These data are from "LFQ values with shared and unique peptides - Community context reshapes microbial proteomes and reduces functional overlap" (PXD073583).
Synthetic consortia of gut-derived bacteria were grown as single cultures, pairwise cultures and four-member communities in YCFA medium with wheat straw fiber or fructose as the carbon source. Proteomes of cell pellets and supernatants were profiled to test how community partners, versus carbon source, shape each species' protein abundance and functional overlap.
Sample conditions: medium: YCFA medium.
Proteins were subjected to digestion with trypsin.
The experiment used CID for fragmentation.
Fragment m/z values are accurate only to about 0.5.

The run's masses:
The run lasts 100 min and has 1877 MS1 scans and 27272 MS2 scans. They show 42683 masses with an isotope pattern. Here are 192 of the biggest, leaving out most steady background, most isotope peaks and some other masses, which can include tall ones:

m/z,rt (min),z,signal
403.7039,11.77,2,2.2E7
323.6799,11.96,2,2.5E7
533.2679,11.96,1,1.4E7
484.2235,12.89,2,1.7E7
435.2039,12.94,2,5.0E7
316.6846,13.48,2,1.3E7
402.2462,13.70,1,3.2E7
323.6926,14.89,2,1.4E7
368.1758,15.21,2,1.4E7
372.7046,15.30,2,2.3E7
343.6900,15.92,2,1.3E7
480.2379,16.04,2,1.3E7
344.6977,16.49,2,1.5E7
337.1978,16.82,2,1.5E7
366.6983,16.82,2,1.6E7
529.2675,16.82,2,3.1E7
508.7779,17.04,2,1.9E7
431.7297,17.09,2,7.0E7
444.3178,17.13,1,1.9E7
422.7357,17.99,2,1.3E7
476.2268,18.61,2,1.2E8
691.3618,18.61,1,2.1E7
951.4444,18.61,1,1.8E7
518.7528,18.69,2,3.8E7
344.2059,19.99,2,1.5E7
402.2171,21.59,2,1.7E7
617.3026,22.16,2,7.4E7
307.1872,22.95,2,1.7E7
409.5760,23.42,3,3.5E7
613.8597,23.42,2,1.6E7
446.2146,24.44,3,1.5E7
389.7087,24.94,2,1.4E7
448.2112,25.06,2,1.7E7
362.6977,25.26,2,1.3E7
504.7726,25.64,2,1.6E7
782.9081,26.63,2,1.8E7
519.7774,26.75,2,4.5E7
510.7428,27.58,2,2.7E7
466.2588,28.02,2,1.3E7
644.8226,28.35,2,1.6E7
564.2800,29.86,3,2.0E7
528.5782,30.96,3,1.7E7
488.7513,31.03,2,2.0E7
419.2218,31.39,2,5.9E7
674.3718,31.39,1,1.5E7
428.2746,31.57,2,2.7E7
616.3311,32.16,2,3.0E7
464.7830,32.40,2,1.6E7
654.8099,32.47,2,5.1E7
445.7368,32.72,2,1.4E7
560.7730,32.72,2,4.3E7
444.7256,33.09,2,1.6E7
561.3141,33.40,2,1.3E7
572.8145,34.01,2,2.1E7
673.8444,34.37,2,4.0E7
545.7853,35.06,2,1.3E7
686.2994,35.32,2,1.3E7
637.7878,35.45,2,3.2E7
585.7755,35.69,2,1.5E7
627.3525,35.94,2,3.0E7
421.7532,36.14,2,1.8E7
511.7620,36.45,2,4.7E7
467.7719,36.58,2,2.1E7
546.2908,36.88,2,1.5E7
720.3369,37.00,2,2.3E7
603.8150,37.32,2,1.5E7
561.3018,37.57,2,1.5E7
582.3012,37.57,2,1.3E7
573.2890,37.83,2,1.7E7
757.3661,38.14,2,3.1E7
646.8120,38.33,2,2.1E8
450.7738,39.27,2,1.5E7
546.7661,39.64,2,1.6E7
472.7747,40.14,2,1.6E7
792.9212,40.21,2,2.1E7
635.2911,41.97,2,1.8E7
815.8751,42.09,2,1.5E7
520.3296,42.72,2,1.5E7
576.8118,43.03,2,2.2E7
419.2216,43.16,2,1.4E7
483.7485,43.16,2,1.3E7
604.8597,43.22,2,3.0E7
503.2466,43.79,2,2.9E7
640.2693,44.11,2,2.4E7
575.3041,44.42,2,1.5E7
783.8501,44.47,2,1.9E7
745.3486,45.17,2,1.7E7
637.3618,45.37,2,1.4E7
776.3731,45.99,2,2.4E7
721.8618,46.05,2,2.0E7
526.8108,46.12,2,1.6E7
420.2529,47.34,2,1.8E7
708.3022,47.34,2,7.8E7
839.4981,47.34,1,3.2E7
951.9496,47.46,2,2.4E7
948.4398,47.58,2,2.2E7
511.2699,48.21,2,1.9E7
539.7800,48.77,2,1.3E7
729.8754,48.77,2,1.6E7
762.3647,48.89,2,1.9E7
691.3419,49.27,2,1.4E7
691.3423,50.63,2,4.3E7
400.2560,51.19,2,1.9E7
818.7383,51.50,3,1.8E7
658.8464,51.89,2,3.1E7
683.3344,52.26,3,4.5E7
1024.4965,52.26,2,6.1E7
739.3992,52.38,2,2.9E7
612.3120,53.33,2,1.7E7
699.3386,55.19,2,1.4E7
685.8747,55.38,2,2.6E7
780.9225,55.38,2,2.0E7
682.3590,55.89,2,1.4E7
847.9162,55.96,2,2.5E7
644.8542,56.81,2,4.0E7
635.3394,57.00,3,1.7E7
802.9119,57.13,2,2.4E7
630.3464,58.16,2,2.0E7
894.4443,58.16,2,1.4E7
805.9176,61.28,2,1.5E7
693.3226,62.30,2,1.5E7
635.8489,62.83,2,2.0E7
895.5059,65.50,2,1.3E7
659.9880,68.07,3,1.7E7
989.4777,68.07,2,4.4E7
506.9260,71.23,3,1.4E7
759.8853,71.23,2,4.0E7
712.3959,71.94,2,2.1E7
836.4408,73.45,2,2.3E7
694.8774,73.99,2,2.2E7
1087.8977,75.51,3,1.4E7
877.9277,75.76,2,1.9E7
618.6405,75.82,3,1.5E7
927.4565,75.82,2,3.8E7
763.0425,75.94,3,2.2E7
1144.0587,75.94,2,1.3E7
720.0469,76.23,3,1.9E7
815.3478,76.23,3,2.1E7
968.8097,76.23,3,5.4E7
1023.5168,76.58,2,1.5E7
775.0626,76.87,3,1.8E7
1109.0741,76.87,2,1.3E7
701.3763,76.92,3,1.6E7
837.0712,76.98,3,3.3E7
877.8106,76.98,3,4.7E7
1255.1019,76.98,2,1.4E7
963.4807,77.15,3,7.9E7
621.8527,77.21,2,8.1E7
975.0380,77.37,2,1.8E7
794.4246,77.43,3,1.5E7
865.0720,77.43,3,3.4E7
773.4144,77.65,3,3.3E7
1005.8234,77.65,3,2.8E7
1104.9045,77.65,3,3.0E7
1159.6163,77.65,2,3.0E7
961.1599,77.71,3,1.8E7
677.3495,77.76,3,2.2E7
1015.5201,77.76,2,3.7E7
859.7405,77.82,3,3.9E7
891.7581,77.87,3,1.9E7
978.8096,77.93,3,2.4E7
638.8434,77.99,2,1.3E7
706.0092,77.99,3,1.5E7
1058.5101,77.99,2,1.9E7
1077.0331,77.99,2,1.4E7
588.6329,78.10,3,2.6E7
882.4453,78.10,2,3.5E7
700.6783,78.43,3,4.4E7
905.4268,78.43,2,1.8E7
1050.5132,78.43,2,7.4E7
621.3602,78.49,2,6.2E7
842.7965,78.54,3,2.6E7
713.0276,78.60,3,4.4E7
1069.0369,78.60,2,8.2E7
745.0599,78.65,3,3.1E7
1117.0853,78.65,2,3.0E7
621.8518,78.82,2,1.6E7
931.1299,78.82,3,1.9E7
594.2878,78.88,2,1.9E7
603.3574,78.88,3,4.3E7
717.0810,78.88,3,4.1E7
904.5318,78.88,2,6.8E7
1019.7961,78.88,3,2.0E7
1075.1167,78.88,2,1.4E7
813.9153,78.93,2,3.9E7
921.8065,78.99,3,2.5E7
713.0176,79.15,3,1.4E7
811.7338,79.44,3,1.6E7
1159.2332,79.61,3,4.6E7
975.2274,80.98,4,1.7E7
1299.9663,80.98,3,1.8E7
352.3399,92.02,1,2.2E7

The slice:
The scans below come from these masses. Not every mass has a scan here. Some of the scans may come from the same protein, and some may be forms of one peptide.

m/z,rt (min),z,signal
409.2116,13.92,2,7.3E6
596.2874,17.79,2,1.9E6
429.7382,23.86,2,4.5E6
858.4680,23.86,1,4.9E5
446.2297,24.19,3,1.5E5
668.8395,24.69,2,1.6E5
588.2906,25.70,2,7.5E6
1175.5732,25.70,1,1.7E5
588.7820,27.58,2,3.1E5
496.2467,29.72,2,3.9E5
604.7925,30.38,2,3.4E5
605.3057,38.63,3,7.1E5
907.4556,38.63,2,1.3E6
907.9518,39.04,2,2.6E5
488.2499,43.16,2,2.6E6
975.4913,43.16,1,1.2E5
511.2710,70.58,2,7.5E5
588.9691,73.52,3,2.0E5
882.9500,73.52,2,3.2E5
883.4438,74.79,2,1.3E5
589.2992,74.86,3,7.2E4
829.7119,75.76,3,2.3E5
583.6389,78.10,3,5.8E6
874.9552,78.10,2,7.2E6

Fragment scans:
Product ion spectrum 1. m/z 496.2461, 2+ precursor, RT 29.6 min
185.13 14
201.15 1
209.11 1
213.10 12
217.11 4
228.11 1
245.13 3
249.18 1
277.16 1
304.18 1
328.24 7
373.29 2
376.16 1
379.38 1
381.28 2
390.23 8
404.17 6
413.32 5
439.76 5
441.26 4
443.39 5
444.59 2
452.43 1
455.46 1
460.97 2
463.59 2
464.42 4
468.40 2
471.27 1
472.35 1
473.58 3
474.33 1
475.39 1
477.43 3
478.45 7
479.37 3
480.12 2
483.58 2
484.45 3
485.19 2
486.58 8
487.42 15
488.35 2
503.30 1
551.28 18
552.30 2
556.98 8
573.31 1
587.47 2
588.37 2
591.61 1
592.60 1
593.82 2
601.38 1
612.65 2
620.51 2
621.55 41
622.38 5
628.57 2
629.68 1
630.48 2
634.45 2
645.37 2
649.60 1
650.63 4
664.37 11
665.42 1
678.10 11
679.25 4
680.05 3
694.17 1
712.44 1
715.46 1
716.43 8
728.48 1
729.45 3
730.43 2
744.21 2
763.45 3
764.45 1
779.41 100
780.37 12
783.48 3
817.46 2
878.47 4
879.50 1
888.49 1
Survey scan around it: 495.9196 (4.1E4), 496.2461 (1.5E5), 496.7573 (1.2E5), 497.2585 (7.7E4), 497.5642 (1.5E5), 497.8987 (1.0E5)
Annotated peaks:
y(3): 404.17
y(4): 551.28
y(5): 664.37
y(6): 779.41
y(6)++: 390.23
y(7): 878.47
y(7)++: 439.76
b(2): 213.10
b(3): 328.24
b(4): 441.26
b(5): 588.37
a(2): 185.13
a(4): 413.32
parent-H2O++: 487.42
y(4) M+1: 552.30
y(5) M+1: 665.42
y(6) M+1: 780.37
y(7) M+1: 879.50
Leading candidate: LVDIM(ox)NDR
Chance of being right: 99%

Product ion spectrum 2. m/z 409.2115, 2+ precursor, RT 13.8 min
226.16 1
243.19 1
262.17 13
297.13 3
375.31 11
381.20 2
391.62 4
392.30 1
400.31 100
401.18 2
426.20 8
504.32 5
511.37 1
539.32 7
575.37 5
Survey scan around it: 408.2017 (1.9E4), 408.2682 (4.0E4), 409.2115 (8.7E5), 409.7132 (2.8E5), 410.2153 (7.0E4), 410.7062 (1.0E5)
Annotated peaks:
y(2): 262.17
y(3): 375.31
y(4): 504.32
y(5): 575.37
b(2): 243.19
b(2)-NH3: 226.16
b(3)-NH3: 297.13
b(4)-NH3: 426.20
b(5)-NH3: 539.32
parent-H2O++: 400.31
Leading candidate: QNAEISR
Chance of being right: 99%

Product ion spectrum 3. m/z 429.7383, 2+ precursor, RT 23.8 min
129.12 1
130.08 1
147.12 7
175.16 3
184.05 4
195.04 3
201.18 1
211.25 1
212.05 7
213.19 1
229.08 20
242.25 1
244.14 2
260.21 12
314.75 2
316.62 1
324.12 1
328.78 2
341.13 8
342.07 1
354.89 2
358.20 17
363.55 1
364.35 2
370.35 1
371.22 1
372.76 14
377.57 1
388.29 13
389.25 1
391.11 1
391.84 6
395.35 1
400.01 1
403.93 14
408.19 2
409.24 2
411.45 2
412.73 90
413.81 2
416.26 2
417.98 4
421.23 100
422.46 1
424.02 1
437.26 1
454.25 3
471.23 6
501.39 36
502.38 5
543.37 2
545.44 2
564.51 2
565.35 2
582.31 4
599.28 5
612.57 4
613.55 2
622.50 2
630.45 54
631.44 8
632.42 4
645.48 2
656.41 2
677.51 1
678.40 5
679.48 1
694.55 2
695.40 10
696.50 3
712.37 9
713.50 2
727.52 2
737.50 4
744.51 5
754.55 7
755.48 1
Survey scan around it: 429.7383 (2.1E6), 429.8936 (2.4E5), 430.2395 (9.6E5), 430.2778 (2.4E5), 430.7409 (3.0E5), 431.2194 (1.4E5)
Annotated peaks:
y(1): 147.12
y(2): 260.21
y(3): 388.29
y(4): 501.39
y(5): 630.45
y(6): 744.51
y(6)++: 372.76
b(2): 229.08
b(3): 358.20
b(4): 471.23
b(5): 599.28
b(6): 712.37
b(2)-NH3: 212.05
b(3)-NH3: 341.13
b(4)-NH3: 454.25
b(5)-NH3: 582.31
b(6)-NH3: 695.40
y(3) M+1: 389.25
y(4) M+1: 502.38
y(5) M+1: 631.44
b(6)-NH3 M+1: 696.50
b(6) M+1: 713.50
Leading candidate: NNELQIK
Chance of being right: 99%

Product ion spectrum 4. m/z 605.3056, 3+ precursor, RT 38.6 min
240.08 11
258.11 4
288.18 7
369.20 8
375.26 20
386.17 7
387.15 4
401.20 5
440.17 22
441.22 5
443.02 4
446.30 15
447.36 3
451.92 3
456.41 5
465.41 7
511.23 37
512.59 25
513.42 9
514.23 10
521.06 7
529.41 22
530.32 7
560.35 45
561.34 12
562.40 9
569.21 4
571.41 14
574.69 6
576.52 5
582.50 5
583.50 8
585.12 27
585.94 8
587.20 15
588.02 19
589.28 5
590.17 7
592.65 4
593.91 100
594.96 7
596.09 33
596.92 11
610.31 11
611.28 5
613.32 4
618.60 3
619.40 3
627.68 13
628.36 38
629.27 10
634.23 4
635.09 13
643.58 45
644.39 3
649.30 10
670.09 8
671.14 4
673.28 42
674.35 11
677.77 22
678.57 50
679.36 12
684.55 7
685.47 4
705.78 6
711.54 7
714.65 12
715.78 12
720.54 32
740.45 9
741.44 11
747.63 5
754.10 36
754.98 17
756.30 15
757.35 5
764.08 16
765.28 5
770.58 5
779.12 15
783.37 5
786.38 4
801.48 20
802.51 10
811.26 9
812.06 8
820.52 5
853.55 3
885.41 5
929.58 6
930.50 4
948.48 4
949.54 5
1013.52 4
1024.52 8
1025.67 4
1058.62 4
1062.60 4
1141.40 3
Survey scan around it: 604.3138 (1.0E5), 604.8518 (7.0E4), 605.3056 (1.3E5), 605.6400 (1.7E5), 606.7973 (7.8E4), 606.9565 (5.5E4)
Annotated peaks:
y(2): 288.18
y(3): 375.26
y(4): 446.30
y(5): 560.35
y(6): 673.28
y(7): 801.48
y(8): 929.58
y(8)++: 465.41
y(9): 1058.62
y(10)++: 593.91
y(11)++: 643.58
y(12)++: 678.57
y(13)++: 714.65
y(14)++: 779.12
b(2): 258.11
b(6): 628.36
b(7): 756.30
b(8): 885.41
b(9): 1013.52
b(10)++: 571.41
b(11)++: 627.68
b(13)++: 720.54
b(14)++: 764.08
b(15)++: 820.52
b(2)-H2O: 240.08
b(3)-H2O: 369.20
b(4)-H2O: 440.17
b(5)-H2O: 511.23
b(6)-H2O: 610.31
y(4) M+1: 447.36
y(5) M+1: 561.34
b(6) M+1: 629.27
y(6) M+1: 674.35
b(7) M+1: 757.35
y(7) M+1: 802.51
y(8) M+1: 930.50
Leading candidate: EQEAAVQEQQLNASIR
Chance of being right: 99%

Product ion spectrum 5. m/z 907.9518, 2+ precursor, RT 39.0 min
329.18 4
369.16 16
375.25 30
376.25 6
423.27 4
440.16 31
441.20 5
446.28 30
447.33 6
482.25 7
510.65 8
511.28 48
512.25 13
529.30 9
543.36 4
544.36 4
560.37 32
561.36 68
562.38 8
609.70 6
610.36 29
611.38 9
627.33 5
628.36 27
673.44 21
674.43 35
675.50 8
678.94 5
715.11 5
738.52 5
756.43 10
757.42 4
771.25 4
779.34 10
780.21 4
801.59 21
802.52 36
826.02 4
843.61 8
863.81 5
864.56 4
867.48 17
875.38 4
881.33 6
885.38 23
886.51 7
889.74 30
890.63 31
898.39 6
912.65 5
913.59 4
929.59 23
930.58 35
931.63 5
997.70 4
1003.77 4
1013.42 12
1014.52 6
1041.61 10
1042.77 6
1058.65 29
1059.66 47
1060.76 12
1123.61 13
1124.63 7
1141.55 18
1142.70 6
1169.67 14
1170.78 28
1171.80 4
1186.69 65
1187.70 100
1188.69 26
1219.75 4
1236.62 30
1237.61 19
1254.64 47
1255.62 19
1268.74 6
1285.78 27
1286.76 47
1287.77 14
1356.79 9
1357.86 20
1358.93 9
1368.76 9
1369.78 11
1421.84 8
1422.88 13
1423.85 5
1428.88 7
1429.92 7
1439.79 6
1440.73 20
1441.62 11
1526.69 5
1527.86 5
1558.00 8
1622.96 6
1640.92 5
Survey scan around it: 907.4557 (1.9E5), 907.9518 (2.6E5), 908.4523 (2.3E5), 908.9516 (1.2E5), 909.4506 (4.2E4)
Relative to scan 4, the neutral mass is about 0.99 Da heavier. The peaks in common include scan 4's b(6), b(7), b(8), b(9), y(3), y(4) and y(13)++.
Annotated peaks:
y(3): 375.25
y(4): 446.28
y(5): 561.36
y(6): 674.43
y(7): 802.52
y(8): 930.58
y(9): 1059.66
y(10): 1187.70
y(11): 1286.76
y(12): 1357.86
y(13): 1428.88
y(13)++: 715.11
y(14): 1558.00
y(15)++: 843.61
b(5): 529.30
b(6): 628.36
b(7): 756.43
b(8): 885.38
b(9): 1013.42
b(10): 1141.55
b(11): 1254.64
b(12): 1369.78
b(13): 1440.73
b(14): 1527.86
b(15): 1640.92
y(5)-H2O: 543.36
y(5)-NH3: 544.36
y(8)-H2O: 912.65
y(9)-H2O: 1041.61
y(10)-H2O: 1169.67
y(11)-H2O: 1268.74
b(3)-H2O: 369.16
b(4)-H2O: 440.16
b(5)-H2O: 511.28
b(6)-H2O: 610.36
b(7)-H2O: 738.52
b(8)-H2O: 867.48
b(10)-H2O: 1123.61
b(11)-H2O: 1236.62
b(15)-H2O: 1622.96
y(3) M+1: 376.25
y(4) M+1: 447.33
y(5) M+1: 562.38
y(6) M+1: 675.50
b(7) M+1: 757.42
b(8) M+1: 886.51
y(8) M+1: 931.63
b(9) M+1: 1014.52
y(9)-H2O M+1: 1042.77
y(9) M+1: 1060.76
b(10) M+1: 1142.70
y(10) M+1: 1188.69
b(11) M+1: 1255.62
y(11) M+1: 1287.77
y(12) M+1: 1358.93
y(13) M+1: 1429.92
b(13) M+1: 1441.62
Leading candidate: EQEAAVQEQQLN(deam)ASIR
Chance of being right: 85%

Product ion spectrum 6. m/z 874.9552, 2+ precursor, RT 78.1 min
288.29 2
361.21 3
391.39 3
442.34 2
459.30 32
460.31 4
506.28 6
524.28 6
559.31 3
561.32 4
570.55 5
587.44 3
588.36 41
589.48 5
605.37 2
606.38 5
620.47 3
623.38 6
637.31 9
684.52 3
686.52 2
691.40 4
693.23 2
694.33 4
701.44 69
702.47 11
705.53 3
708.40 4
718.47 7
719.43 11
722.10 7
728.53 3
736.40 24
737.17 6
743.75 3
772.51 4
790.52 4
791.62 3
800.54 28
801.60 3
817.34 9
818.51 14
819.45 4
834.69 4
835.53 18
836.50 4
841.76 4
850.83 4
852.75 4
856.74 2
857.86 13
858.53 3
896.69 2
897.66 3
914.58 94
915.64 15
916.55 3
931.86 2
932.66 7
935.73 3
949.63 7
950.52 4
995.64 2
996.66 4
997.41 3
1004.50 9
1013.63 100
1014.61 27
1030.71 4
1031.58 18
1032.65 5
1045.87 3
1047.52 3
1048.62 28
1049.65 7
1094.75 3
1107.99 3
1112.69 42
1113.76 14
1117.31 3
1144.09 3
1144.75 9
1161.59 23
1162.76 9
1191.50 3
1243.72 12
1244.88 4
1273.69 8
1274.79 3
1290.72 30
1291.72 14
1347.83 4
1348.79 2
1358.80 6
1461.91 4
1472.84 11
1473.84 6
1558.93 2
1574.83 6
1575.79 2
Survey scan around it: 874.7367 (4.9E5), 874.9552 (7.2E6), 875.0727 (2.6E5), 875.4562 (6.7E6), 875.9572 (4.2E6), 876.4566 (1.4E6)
Annotated peaks:
y(2): 288.29
y(4): 459.30
y(5): 588.36
y(6): 701.44
y(7): 800.54
y(8): 914.58
y(9): 1013.63
y(10): 1112.69
y(11): 1243.72
y(12): 1358.80
y(13): 1472.84
b(3): 391.39
b(4): 506.28
b(5): 637.31
b(6): 736.40
b(7): 835.53
b(8): 949.63
b(9): 1048.62
b(10): 1161.59
b(11): 1290.72
b(12): 1347.83
b(13): 1461.91
b(14): 1574.83
y(4)-NH3: 442.34
y(6)-NH3: 684.52
y(9)-H2O: 995.64
y(9)-NH3: 996.66
y(10)-H2O: 1094.75
b(6)-H2O: 718.47
b(6)-NH3: 719.43
b(7)-H2O: 817.34
b(7)-NH3: 818.51
b(9)-NH3: 1031.58
b(10)-NH3: 1144.75
b(11)-NH3: 1273.69
a(6): 708.40
y(4) M+1: 460.31
y(5) M+1: 589.48
y(6) M+1: 702.47
y(7) M+1: 801.60
b(7)-NH3 M+1: 819.45
b(7) M+1: 836.50
y(8) M+1: 915.64
b(8) M+1: 950.52
y(9) M+1: 1014.61
b(9)-NH3 M+1: 1032.65
b(9) M+1: 1049.65
y(10) M+1: 1113.76
b(10) M+1: 1162.76
y(11) M+1: 1244.88
b(11)-NH3 M+1: 1274.79
b(11) M+1: 1291.72
b(12) M+1: 1348.79
y(13) M+1: 1473.84
b(14) M+1: 1575.79
Leading candidate: YINDMVVNVLEGNLR
Chance of being right: 99%

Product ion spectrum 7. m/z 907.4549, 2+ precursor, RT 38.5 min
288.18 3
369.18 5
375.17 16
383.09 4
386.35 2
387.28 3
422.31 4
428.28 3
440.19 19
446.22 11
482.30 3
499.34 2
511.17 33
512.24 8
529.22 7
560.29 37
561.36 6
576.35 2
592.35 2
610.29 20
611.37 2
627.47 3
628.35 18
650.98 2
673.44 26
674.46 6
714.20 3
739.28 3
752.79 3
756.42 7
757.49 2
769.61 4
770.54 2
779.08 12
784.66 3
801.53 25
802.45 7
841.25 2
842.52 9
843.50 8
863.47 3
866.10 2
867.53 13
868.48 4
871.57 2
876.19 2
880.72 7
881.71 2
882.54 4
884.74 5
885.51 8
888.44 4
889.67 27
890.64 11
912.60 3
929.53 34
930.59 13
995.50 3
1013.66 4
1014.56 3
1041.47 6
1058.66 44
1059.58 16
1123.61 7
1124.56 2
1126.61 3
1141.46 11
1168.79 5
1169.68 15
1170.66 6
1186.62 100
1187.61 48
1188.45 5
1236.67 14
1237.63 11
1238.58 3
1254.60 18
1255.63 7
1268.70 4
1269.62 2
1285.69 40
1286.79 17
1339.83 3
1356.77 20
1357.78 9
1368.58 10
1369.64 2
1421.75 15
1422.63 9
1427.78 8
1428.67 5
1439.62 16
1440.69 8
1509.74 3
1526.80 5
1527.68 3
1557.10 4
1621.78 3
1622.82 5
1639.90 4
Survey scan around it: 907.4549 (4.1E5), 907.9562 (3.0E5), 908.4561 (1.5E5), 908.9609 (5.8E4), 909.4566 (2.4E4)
The same neutral mass as scan 4, at another charge and at about the same time. The peaks in common include that scan's y(3), y(4), y(5), y(6), y(7), y(8), y(9) and y(14)++.
Annotated peaks:
y(2): 288.18
y(3): 375.17
y(4): 446.22
y(5): 560.29
y(6): 673.44
y(7): 801.53
y(8): 929.53
y(9): 1058.66
y(10): 1186.62
y(11): 1285.69
y(12): 1356.77
y(13): 1427.78
y(14)++: 779.08
b(3): 387.28
b(5): 529.22
b(6): 628.35
b(7): 756.42
b(8): 885.51
b(10): 1141.46
b(11): 1254.60
b(12): 1368.58
b(13): 1439.62
b(14): 1526.80
b(15): 1639.90
y(4)-H2O: 428.28
y(9)-NH3: 1041.47
y(10)-NH3: 1169.68
y(11)-NH3: 1268.70
b(3)-H2O: 369.18
b(4)-H2O: 440.19
b(5)-H2O: 511.17
b(6)-H2O: 610.29
b(7)-NH3: 739.28
b(8)-H2O: 867.53
b(9)-H2O: 995.50
b(11)-H2O: 1236.67
b(13)-H2O: 1421.75
b(14)-NH3: 1509.74
b(15)-H2O: 1621.78
b(15)-NH3: 1622.82
y(5) M+1: 561.36
y(6) M+1: 674.46
b(7) M+1: 757.49
y(7) M+1: 802.45
y(8) M+1: 930.59
y(9) M+1: 1059.58
y(10)-NH3 M+1: 1170.66
y(10) M+1: 1187.61
b(11) M+1: 1255.63
y(11)-NH3 M+1: 1269.62
y(11) M+1: 1286.79
y(12) M+1: 1357.78
b(12) M+1: 1369.64
y(13) M+1: 1428.67
b(13) M+1: 1440.69
b(14) M+1: 1527.68
Leading candidate: EQEAAVQEQQLNASIR
Chance of being right: 99%

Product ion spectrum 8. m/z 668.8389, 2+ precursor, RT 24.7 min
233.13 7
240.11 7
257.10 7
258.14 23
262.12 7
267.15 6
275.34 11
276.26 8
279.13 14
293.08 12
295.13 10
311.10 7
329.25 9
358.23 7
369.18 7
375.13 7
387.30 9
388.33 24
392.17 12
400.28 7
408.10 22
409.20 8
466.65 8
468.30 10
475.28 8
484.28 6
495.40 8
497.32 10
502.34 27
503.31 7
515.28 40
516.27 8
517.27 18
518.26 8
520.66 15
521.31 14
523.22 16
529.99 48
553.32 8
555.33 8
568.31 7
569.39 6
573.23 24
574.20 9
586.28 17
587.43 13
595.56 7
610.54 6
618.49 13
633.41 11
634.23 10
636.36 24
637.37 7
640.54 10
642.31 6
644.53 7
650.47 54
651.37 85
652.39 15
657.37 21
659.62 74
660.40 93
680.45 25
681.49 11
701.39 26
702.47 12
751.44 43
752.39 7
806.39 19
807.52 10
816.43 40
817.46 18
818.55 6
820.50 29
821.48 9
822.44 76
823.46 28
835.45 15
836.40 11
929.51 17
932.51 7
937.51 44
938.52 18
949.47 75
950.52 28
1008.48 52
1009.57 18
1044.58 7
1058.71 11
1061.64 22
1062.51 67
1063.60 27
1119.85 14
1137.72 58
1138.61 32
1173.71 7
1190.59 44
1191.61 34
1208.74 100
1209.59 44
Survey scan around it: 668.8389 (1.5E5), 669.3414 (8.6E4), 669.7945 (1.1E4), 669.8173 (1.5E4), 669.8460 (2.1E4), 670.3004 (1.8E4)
Annotated peaks:
y(2): 275.34
y(3): 388.33
y(4): 517.27
y(5): 680.45
y(6): 751.44
y(7): 822.44
y(8): 937.51
y(9): 1008.48
y(10): 1137.72
y(11): 1208.74
b(3): 329.25
b(4): 400.28
b(5): 515.28
b(6): 586.28
b(7): 657.37
b(8): 820.50
b(9): 949.47
b(10): 1062.51
b(11): 1190.59
y(2)-H2O: 257.10
y(2)-NH3: 258.14
b(3)-H2O: 311.10
b(5)-H2O: 497.32
b(6)-H2O: 568.31
b(9)-NH3: 932.51
b(10)-H2O: 1044.58
b(11)-NH3: 1173.71
parent-H2O++: 659.62
b(5) M+1: 516.27
y(4) M+1: 518.26
y(5) M+1: 681.49
y(6) M+1: 752.39
b(8) M+1: 821.48
y(7) M+1: 823.46
y(8) M+1: 938.52
b(9) M+1: 950.52
y(9) M+1: 1009.57
b(10) M+1: 1063.60
y(10) M+1: 1138.61
b(11) M+1: 1191.61
y(11) M+1: 1209.59
Leading candidate: KAEADAAYEIQK
Chance of being right: 99%

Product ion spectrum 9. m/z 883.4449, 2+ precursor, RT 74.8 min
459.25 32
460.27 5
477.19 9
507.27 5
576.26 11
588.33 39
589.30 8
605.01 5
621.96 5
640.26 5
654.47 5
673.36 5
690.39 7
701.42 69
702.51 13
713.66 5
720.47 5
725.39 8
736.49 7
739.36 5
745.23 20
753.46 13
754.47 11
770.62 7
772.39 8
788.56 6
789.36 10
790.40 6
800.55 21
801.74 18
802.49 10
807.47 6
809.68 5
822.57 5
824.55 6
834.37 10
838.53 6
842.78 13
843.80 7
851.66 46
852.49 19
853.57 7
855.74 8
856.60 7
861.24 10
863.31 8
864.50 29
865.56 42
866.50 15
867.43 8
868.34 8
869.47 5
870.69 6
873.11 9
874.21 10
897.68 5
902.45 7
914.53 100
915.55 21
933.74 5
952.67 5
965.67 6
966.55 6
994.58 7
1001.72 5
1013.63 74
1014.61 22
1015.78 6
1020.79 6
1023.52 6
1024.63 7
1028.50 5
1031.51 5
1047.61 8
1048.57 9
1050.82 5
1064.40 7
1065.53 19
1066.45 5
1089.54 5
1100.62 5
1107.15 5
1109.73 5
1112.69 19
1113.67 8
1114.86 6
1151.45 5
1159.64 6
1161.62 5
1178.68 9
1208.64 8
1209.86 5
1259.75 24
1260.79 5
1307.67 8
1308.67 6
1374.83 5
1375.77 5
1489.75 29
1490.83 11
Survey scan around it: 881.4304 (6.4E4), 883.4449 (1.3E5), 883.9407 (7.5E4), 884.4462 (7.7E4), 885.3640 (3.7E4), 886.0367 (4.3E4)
Relative to scan 6, the neutral mass is about 16.98 Da heavier. Recurring here: scan 6's y(4), y(5), y(6), y(7), y(8), y(9) and y(10). Moved by the same mass: scan 6's b(6) to 753.46, b(8) to 966.55, b(9) to 1065.53, b(10) to 1178.68, b(11) to 1307.67.
Annotated peaks:
y(4): 459.25
y(5): 588.33
y(6): 701.42
y(7): 800.55
y(8): 914.53
y(9): 1013.63
y(10): 1112.69
y(11): 1259.75
y(12): 1374.83
y(13): 1489.75
b(4): 507.27
b(6): 753.46
b(8): 966.55
b(9): 1065.53
b(10): 1178.68
b(11): 1307.67
b(7)-H2O: 834.37
b(9)-H2O: 1047.61
b(9)-NH3: 1048.57
b(10)-NH3: 1161.62
a(6): 725.39
y(4) M+1: 460.27
y(5) M+1: 589.30
y(6) M+1: 702.51
y(8) M+1: 915.55
y(9) M+1: 1014.61
b(9) M+1: 1066.45
y(10) M+1: 1113.67
y(11) M+1: 1260.79
b(11) M+1: 1308.67
y(12) M+1: 1375.77
y(13) M+1: 1490.83
Leading candidate: YIN(deam)DM(ox)VVNVLEGNLR
Chance of being right: 95%

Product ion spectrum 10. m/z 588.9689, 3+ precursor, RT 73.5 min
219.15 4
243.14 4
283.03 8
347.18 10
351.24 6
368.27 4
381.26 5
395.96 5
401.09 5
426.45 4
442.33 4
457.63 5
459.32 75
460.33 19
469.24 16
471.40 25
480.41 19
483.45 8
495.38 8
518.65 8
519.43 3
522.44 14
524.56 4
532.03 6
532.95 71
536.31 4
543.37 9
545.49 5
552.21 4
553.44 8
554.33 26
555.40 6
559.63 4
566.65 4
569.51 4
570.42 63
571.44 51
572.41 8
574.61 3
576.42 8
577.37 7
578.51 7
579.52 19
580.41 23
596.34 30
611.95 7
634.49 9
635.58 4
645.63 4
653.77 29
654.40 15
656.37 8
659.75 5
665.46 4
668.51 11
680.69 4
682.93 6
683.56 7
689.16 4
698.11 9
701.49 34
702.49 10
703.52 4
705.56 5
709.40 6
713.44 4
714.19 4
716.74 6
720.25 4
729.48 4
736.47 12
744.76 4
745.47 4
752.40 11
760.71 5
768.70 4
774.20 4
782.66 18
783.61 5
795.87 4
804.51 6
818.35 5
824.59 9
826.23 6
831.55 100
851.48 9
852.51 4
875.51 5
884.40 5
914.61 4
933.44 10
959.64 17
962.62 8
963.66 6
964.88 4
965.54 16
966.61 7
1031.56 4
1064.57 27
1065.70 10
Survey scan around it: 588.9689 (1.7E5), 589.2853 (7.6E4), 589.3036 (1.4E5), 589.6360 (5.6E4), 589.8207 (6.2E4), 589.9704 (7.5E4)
Compared with scan 9, this peptide measures about 0.99 Da lighter. Shared peaks include that scan's y(4), y(6) and y(8).
Annotated peaks:
y(4): 459.32
y(6): 701.49
y(8): 914.61
b(6): 752.40
b(7): 851.48
b(8): 965.54
b(8)++: 483.45
b(9): 1064.57
b(9)++: 532.95
b(11)++: 653.77
y(4)-NH3: 442.33
b(10)-H2O++: 580.41
y(4) M+1: 460.33
y(6) M+1: 702.49
b(7) M+1: 852.51
b(8) M+1: 966.61
b(9) M+1: 1065.70
Leading candidate: YINDM(ox)VVNVLEGNLR
Chance of being right: 90%

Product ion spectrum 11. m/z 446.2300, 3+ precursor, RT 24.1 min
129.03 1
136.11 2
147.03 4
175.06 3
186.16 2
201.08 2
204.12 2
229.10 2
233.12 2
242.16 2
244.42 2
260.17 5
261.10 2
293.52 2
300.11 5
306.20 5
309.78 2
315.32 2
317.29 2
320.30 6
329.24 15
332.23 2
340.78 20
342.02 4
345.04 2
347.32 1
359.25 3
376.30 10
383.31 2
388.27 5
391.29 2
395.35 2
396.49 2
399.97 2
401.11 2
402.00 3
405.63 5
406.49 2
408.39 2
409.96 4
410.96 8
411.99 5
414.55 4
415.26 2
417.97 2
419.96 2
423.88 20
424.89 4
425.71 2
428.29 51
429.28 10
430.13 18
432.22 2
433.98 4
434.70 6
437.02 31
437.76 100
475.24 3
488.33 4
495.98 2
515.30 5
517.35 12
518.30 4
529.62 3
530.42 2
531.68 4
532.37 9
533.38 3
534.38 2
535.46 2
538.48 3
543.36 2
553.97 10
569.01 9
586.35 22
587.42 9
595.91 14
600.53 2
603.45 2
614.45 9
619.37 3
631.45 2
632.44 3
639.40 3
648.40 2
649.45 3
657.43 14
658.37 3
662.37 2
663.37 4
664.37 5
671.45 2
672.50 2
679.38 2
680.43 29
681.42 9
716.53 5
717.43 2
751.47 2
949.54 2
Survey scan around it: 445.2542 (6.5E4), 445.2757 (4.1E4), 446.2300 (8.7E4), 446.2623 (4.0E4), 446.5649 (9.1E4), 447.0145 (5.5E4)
The same neutral mass as scan 8, in a different charge state. The peaks in common include scan 8's b(5), b(6), b(7), y(3), y(4), y(5) and y(6).
Annotated peaks:
y(3): 388.27
y(4): 517.35
y(5): 680.43
y(5)++: 340.78
y(6): 751.47
y(6)++: 376.30
b(5): 515.30
b(6): 586.35
b(7): 657.43
b(9)++: 475.24
y(5)-NH3: 663.37
b(7)-H2O: 639.40
b(3) or b(7)++: 329.24
b(11)++ or y(11)-H2O++: 595.91
y(4) M+1: 518.30
b(6) M+1: 587.42
b(7) M+1: 658.37
y(5) M+1: 681.42
Leading candidate: KAEADAAYEIQK
Chance of being right: 99%

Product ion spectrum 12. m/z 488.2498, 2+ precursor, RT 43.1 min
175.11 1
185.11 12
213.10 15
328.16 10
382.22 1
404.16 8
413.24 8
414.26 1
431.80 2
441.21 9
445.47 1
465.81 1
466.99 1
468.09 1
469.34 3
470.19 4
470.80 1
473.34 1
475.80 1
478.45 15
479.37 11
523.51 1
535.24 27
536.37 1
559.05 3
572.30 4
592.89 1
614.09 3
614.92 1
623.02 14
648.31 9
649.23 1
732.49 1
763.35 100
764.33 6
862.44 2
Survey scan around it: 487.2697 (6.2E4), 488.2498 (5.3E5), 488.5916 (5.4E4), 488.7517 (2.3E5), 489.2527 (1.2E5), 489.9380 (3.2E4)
Against scan 1, the neutral mass is about 15.99 Da lighter. Recurring here: scan 1's b(2), b(3), b(4) and y(3). Shifted by that mass: that scan's b(5) to 572.30, y(4) to 535.24, y(5) to 648.31, y(6) to 763.35, y(7) to 862.44.
Annotated peaks:
y(1): 175.11
y(3): 404.16
y(4): 535.24
y(5): 648.31
y(6): 763.35
y(7): 862.44
y(7)++: 431.80
b(2): 213.10
b(3): 328.16
b(4): 441.21
b(5): 572.30
a(2): 185.11
a(4): 413.24
y(4) M+1: 536.37
y(5) M+1: 649.23
y(6) M+1: 764.33
Leading candidate: LVDIMNDR
Chance of being right: 99%

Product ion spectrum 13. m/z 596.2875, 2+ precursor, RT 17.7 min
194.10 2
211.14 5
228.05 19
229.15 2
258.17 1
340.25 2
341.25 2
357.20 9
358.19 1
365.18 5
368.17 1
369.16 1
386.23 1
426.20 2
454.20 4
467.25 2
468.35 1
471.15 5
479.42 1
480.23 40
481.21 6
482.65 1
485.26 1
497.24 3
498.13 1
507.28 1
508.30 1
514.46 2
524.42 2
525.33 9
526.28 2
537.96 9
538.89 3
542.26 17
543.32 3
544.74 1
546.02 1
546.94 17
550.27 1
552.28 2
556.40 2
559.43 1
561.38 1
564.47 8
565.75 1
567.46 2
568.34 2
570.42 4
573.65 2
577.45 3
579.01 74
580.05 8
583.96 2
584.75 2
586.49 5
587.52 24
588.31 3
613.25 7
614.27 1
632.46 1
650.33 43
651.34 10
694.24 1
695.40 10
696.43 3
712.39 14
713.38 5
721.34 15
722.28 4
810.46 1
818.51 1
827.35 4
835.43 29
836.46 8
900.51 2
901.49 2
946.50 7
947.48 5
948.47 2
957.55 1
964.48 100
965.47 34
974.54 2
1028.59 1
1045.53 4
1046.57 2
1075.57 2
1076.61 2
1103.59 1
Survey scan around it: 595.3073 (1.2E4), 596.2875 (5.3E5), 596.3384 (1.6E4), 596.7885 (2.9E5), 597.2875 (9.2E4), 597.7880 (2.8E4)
Annotated peaks:
y(3): 365.18
y(4): 480.23
y(6): 650.33
y(7): 721.34
y(8): 835.43
y(9): 964.48
y(10)++: 546.94
b(2): 228.05
b(3): 357.20
b(4): 471.15
b(5): 542.26
b(6): 613.25
b(7): 712.39
b(8): 827.35
b(10): 1045.53
y(10)-H2O++: 537.96
b(2)-NH3: 211.14
b(3)-NH3: 340.25
b(4)-NH3: 454.20
b(5)-NH3: 525.33
b(7)-NH3: 695.40
parent-H2O++: 587.52
b(3) M+1: 358.19
y(4) M+1: 481.21
b(5)-NH3 M+1: 526.28
b(5) M+1: 543.32
b(6) M+1: 614.27
y(6) M+1: 651.34
b(7)-NH3 M+1: 696.43
b(7) M+1: 713.38
y(7) M+1: 722.28
y(8) M+1: 836.46
y(9) M+1: 965.47
b(10) M+1: 1046.57
Leading candidate: VQENAAVDM(ox)AK
Chance of being right: 99%

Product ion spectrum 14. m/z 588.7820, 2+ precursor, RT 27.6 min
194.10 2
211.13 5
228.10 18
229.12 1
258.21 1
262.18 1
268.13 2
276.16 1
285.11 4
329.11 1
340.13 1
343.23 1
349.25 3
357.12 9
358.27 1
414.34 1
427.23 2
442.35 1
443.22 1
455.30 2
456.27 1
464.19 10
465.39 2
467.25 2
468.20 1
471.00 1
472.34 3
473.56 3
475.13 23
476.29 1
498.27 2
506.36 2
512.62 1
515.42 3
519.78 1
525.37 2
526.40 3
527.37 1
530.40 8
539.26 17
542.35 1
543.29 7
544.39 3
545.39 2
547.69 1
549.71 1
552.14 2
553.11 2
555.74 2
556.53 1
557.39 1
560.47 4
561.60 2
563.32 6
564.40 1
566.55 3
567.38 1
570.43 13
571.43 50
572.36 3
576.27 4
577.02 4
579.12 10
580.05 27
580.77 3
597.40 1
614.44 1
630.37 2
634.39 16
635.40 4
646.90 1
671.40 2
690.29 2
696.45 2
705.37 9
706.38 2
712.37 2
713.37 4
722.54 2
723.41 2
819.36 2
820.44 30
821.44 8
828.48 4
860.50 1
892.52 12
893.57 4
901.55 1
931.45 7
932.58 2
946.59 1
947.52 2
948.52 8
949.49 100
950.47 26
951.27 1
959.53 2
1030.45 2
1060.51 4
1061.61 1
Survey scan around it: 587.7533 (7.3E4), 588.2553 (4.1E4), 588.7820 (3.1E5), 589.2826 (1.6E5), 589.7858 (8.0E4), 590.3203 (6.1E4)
Against scan 13, this peptide measures about 15.01 Da lighter. The peaks in common include that scan's b(2) and b(3). Shifted by that mass, divided by the ion's charge: that scan's y(8) to 820.44, y(9) to 949.49, y(10)++ to 539.26.
Annotated peaks:
y(3): 349.25
y(4): 464.19
y(5): 563.32
y(6): 634.39
y(7): 705.37
y(8): 820.44
y(9): 949.49
y(9)++: 475.13
y(10)++: 539.26
b(2): 228.10
b(3): 357.12
b(4): 472.34
b(5): 543.29
b(7): 713.37
b(8): 828.48
b(9): 959.53
y(10)-NH3: 1060.51
b(2)-NH3: 211.13
b(4)-NH3: 455.30
b(5)-H2O: 525.37
parent-H2O++: 580.05
b(3) M+1: 358.27
y(4) M+1: 465.39
b(5) M+1: 544.39
y(5) M+1: 564.40
y(6) M+1: 635.40
y(7) M+1: 706.38
y(8) M+1: 821.44
y(9) M+1: 950.47
y(10)-NH3 M+1: 1061.61
Leading candidate: VQEN(deam)AAVDMAK
Chance of being right: 98%

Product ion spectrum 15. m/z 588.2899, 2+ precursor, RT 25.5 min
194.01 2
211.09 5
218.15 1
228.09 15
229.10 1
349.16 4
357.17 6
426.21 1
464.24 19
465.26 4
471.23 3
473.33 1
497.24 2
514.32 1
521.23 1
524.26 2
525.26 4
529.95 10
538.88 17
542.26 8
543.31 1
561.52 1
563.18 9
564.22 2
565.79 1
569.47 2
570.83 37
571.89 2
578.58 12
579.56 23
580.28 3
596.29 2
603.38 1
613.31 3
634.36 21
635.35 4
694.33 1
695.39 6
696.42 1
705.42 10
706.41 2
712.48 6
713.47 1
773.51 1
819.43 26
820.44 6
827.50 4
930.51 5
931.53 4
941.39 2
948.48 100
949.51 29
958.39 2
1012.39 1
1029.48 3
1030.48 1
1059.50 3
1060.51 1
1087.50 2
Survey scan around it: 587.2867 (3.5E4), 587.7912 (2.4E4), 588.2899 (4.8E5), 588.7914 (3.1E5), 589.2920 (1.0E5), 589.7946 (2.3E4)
Against scan 14, the neutral mass is about 0.98 Da lighter. Recurring here: scan 14's b(2), b(3), y(3), y(4), y(5), y(6), y(7) and y(10)++.
Annotated peaks:
y(2): 218.15
y(3): 349.16
y(4): 464.24
y(5): 563.18
y(6): 634.36
y(7): 705.42
y(8): 819.43
y(9): 948.48
y(10)++: 538.88
b(2): 228.09
b(3): 357.17
b(4): 471.23
b(5): 542.26
b(6): 613.31
b(7): 712.48
b(8): 827.50
b(10): 1029.48
y(10)-NH3: 1059.50
y(10)-H2O++: 529.95
b(2)-NH3: 211.09
b(5)-NH3: 525.26
b(6)-NH3: 596.29
b(7)-NH3: 695.39
b(9)-NH3: 941.39
parent-H2O++: 579.56
y(4) M+1: 465.26
b(5) M+1: 543.31
y(5) M+1: 564.22
y(6) M+1: 635.35
b(7)-NH3 M+1: 696.42
y(7) M+1: 706.41
b(7) M+1: 713.47
y(8) M+1: 820.44
y(9) M+1: 949.51
b(10) M+1: 1030.48
y(10)-NH3 M+1: 1060.51
Leading candidate: VQENAAVDMAK
Chance of being right: 99%

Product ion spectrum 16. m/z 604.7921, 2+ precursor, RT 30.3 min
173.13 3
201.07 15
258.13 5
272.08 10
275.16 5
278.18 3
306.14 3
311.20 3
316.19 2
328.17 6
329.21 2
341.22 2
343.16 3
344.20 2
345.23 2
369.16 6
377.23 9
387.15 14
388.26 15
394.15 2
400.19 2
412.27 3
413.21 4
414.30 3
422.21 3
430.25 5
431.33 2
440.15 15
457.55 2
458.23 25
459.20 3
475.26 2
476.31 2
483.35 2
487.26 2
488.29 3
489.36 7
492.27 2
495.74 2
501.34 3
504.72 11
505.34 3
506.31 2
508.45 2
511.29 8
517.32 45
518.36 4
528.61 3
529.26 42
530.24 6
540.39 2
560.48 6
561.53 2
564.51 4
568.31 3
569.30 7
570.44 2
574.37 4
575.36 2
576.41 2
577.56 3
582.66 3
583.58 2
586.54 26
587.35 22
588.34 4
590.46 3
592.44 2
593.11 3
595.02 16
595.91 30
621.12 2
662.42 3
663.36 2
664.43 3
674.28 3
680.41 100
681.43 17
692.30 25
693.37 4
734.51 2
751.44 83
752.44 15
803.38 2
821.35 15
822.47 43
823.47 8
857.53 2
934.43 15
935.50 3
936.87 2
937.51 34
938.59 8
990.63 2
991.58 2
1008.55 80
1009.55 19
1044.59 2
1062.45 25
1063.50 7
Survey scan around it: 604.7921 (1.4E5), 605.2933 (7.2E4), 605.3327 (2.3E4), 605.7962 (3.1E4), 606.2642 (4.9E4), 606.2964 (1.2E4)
Against scan 8, this peptide measures about 128.09 Da lighter. Shared peaks include that scan's y(2), y(3), y(4), y(5), y(6), y(7), y(8) and y(9). Moved by the same mass: that scan's b(3) to 201.07 (b(2) here), b(4) to 272.08 (b(3) here), b(5) to 387.15 (b(4) here), b(6) to 458.23 (b(5) here), b(7) to 529.26 (b(6) here).
Annotated peaks:
y(2): 275.16
y(3): 388.26
y(4): 517.32
y(5): 680.41
y(6): 751.44
y(7): 822.47
y(8): 937.51
y(9): 1008.55
y(9)++: 504.72
y(10)++: 569.30
b(2): 201.07
b(3): 272.08
b(4): 387.15
b(5): 458.23
b(6): 529.26
b(7): 692.30
b(8): 821.35
b(9): 934.43
b(10): 1062.45
y(2)-NH3: 258.13
y(5)-H2O: 662.42
b(4)-H2O: 369.16
b(5)-H2O: 440.15
b(6)-H2O: 511.29
b(7)-H2O: 674.28
b(8)-H2O: 803.38
a(2): 173.13
a(5): 430.25
parent-H2O++: 595.91
b(5) M+1: 459.20
y(4) M+1: 518.36
b(6) M+1: 530.24
y(5) M+1: 681.43
b(7) M+1: 693.37
y(6) M+1: 752.44
y(7) M+1: 823.47
b(9) M+1: 935.50
y(8) M+1: 938.59
y(9) M+1: 1009.55
b(10) M+1: 1063.50
Leading candidate: AEADAAYEIQK
Chance of being right: 99%

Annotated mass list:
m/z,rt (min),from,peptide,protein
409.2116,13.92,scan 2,QNAEISR,Flotillin (A0A1M5QHN4)
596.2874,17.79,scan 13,VQENAAVDM(ox)AK,Flotillin (A0A1M5QHN4)
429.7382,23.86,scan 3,NNELQIK,Flotillin (A0A1M5QHN4)
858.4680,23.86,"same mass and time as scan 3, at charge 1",NNELQIK,Flotillin (A0A1M5QHN4)
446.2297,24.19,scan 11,KAEADAAYEIQK,Flotillin (A0A1M5QHN4)
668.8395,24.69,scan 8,KAEADAAYEIQK,Flotillin (A0A1M5QHN4)
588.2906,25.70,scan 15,VQENAAVDMAK,Flotillin (A0A1M5QHN4)
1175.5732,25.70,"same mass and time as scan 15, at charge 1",VQENAAVDMAK,Flotillin (A0A1M5QHN4)
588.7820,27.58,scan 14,VQEN(deam)AAVDMAK,Flotillin (A0A1M5QHN4)
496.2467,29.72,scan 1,LVDIM(ox)NDR,Flotillin (A0A1M5QHN4)
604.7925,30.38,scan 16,AEADAAYEIQK,Flotillin (A0A1M5QHN4)
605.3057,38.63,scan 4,EQEAAVQEQQLNASIR,Flotillin (A0A1M5QHN4)
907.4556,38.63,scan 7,EQEAAVQEQQLNASIR,Flotillin (A0A1M5QHN4)
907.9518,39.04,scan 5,EQEAAVQEQQLN(deam)ASIR,Flotillin (A0A1M5QHN4)
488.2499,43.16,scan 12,LVDIMNDR,Flotillin (A0A1M5QHN4)
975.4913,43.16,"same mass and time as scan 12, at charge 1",LVDIMNDR,Flotillin (A0A1M5QHN4)
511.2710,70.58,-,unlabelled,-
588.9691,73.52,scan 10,YINDM(ox)VVNVLEGNLR,Flotillin (A0A1M5QHN4)
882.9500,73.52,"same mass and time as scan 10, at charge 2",YINDM(ox)VVNVLEGNLR,Flotillin (A0A1M5QHN4)
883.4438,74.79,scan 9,YIN(deam)DM(ox)VVNVLEGNLR,Flotillin (A0A1M5QHN4)
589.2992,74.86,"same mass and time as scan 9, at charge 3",YIN(deam)DM(ox)VVNVLEGNLR,Flotillin (A0A1M5QHN4)
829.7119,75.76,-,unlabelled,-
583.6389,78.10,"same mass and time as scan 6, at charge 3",YINDMVVNVLEGNLR,Flotillin (A0A1M5QHN4)
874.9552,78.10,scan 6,YINDMVVNVLEGNLR,Flotillin (A0A1M5QHN4)

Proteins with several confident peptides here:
- Scans 1, 2, 3, 4, 5, 6, 7, 8, 9, 10, 11, 12, 13, 14, 15 and 16: 8 peptides of Flotillin (SAMN02745229_00320, A0A1M5QHN4, Butyrivibrio fibrisolvens). These scans cover residues 116-130, 138-145, 152-162, 196-202, 235-241, 253-264 and 291-306 of its 499 residues.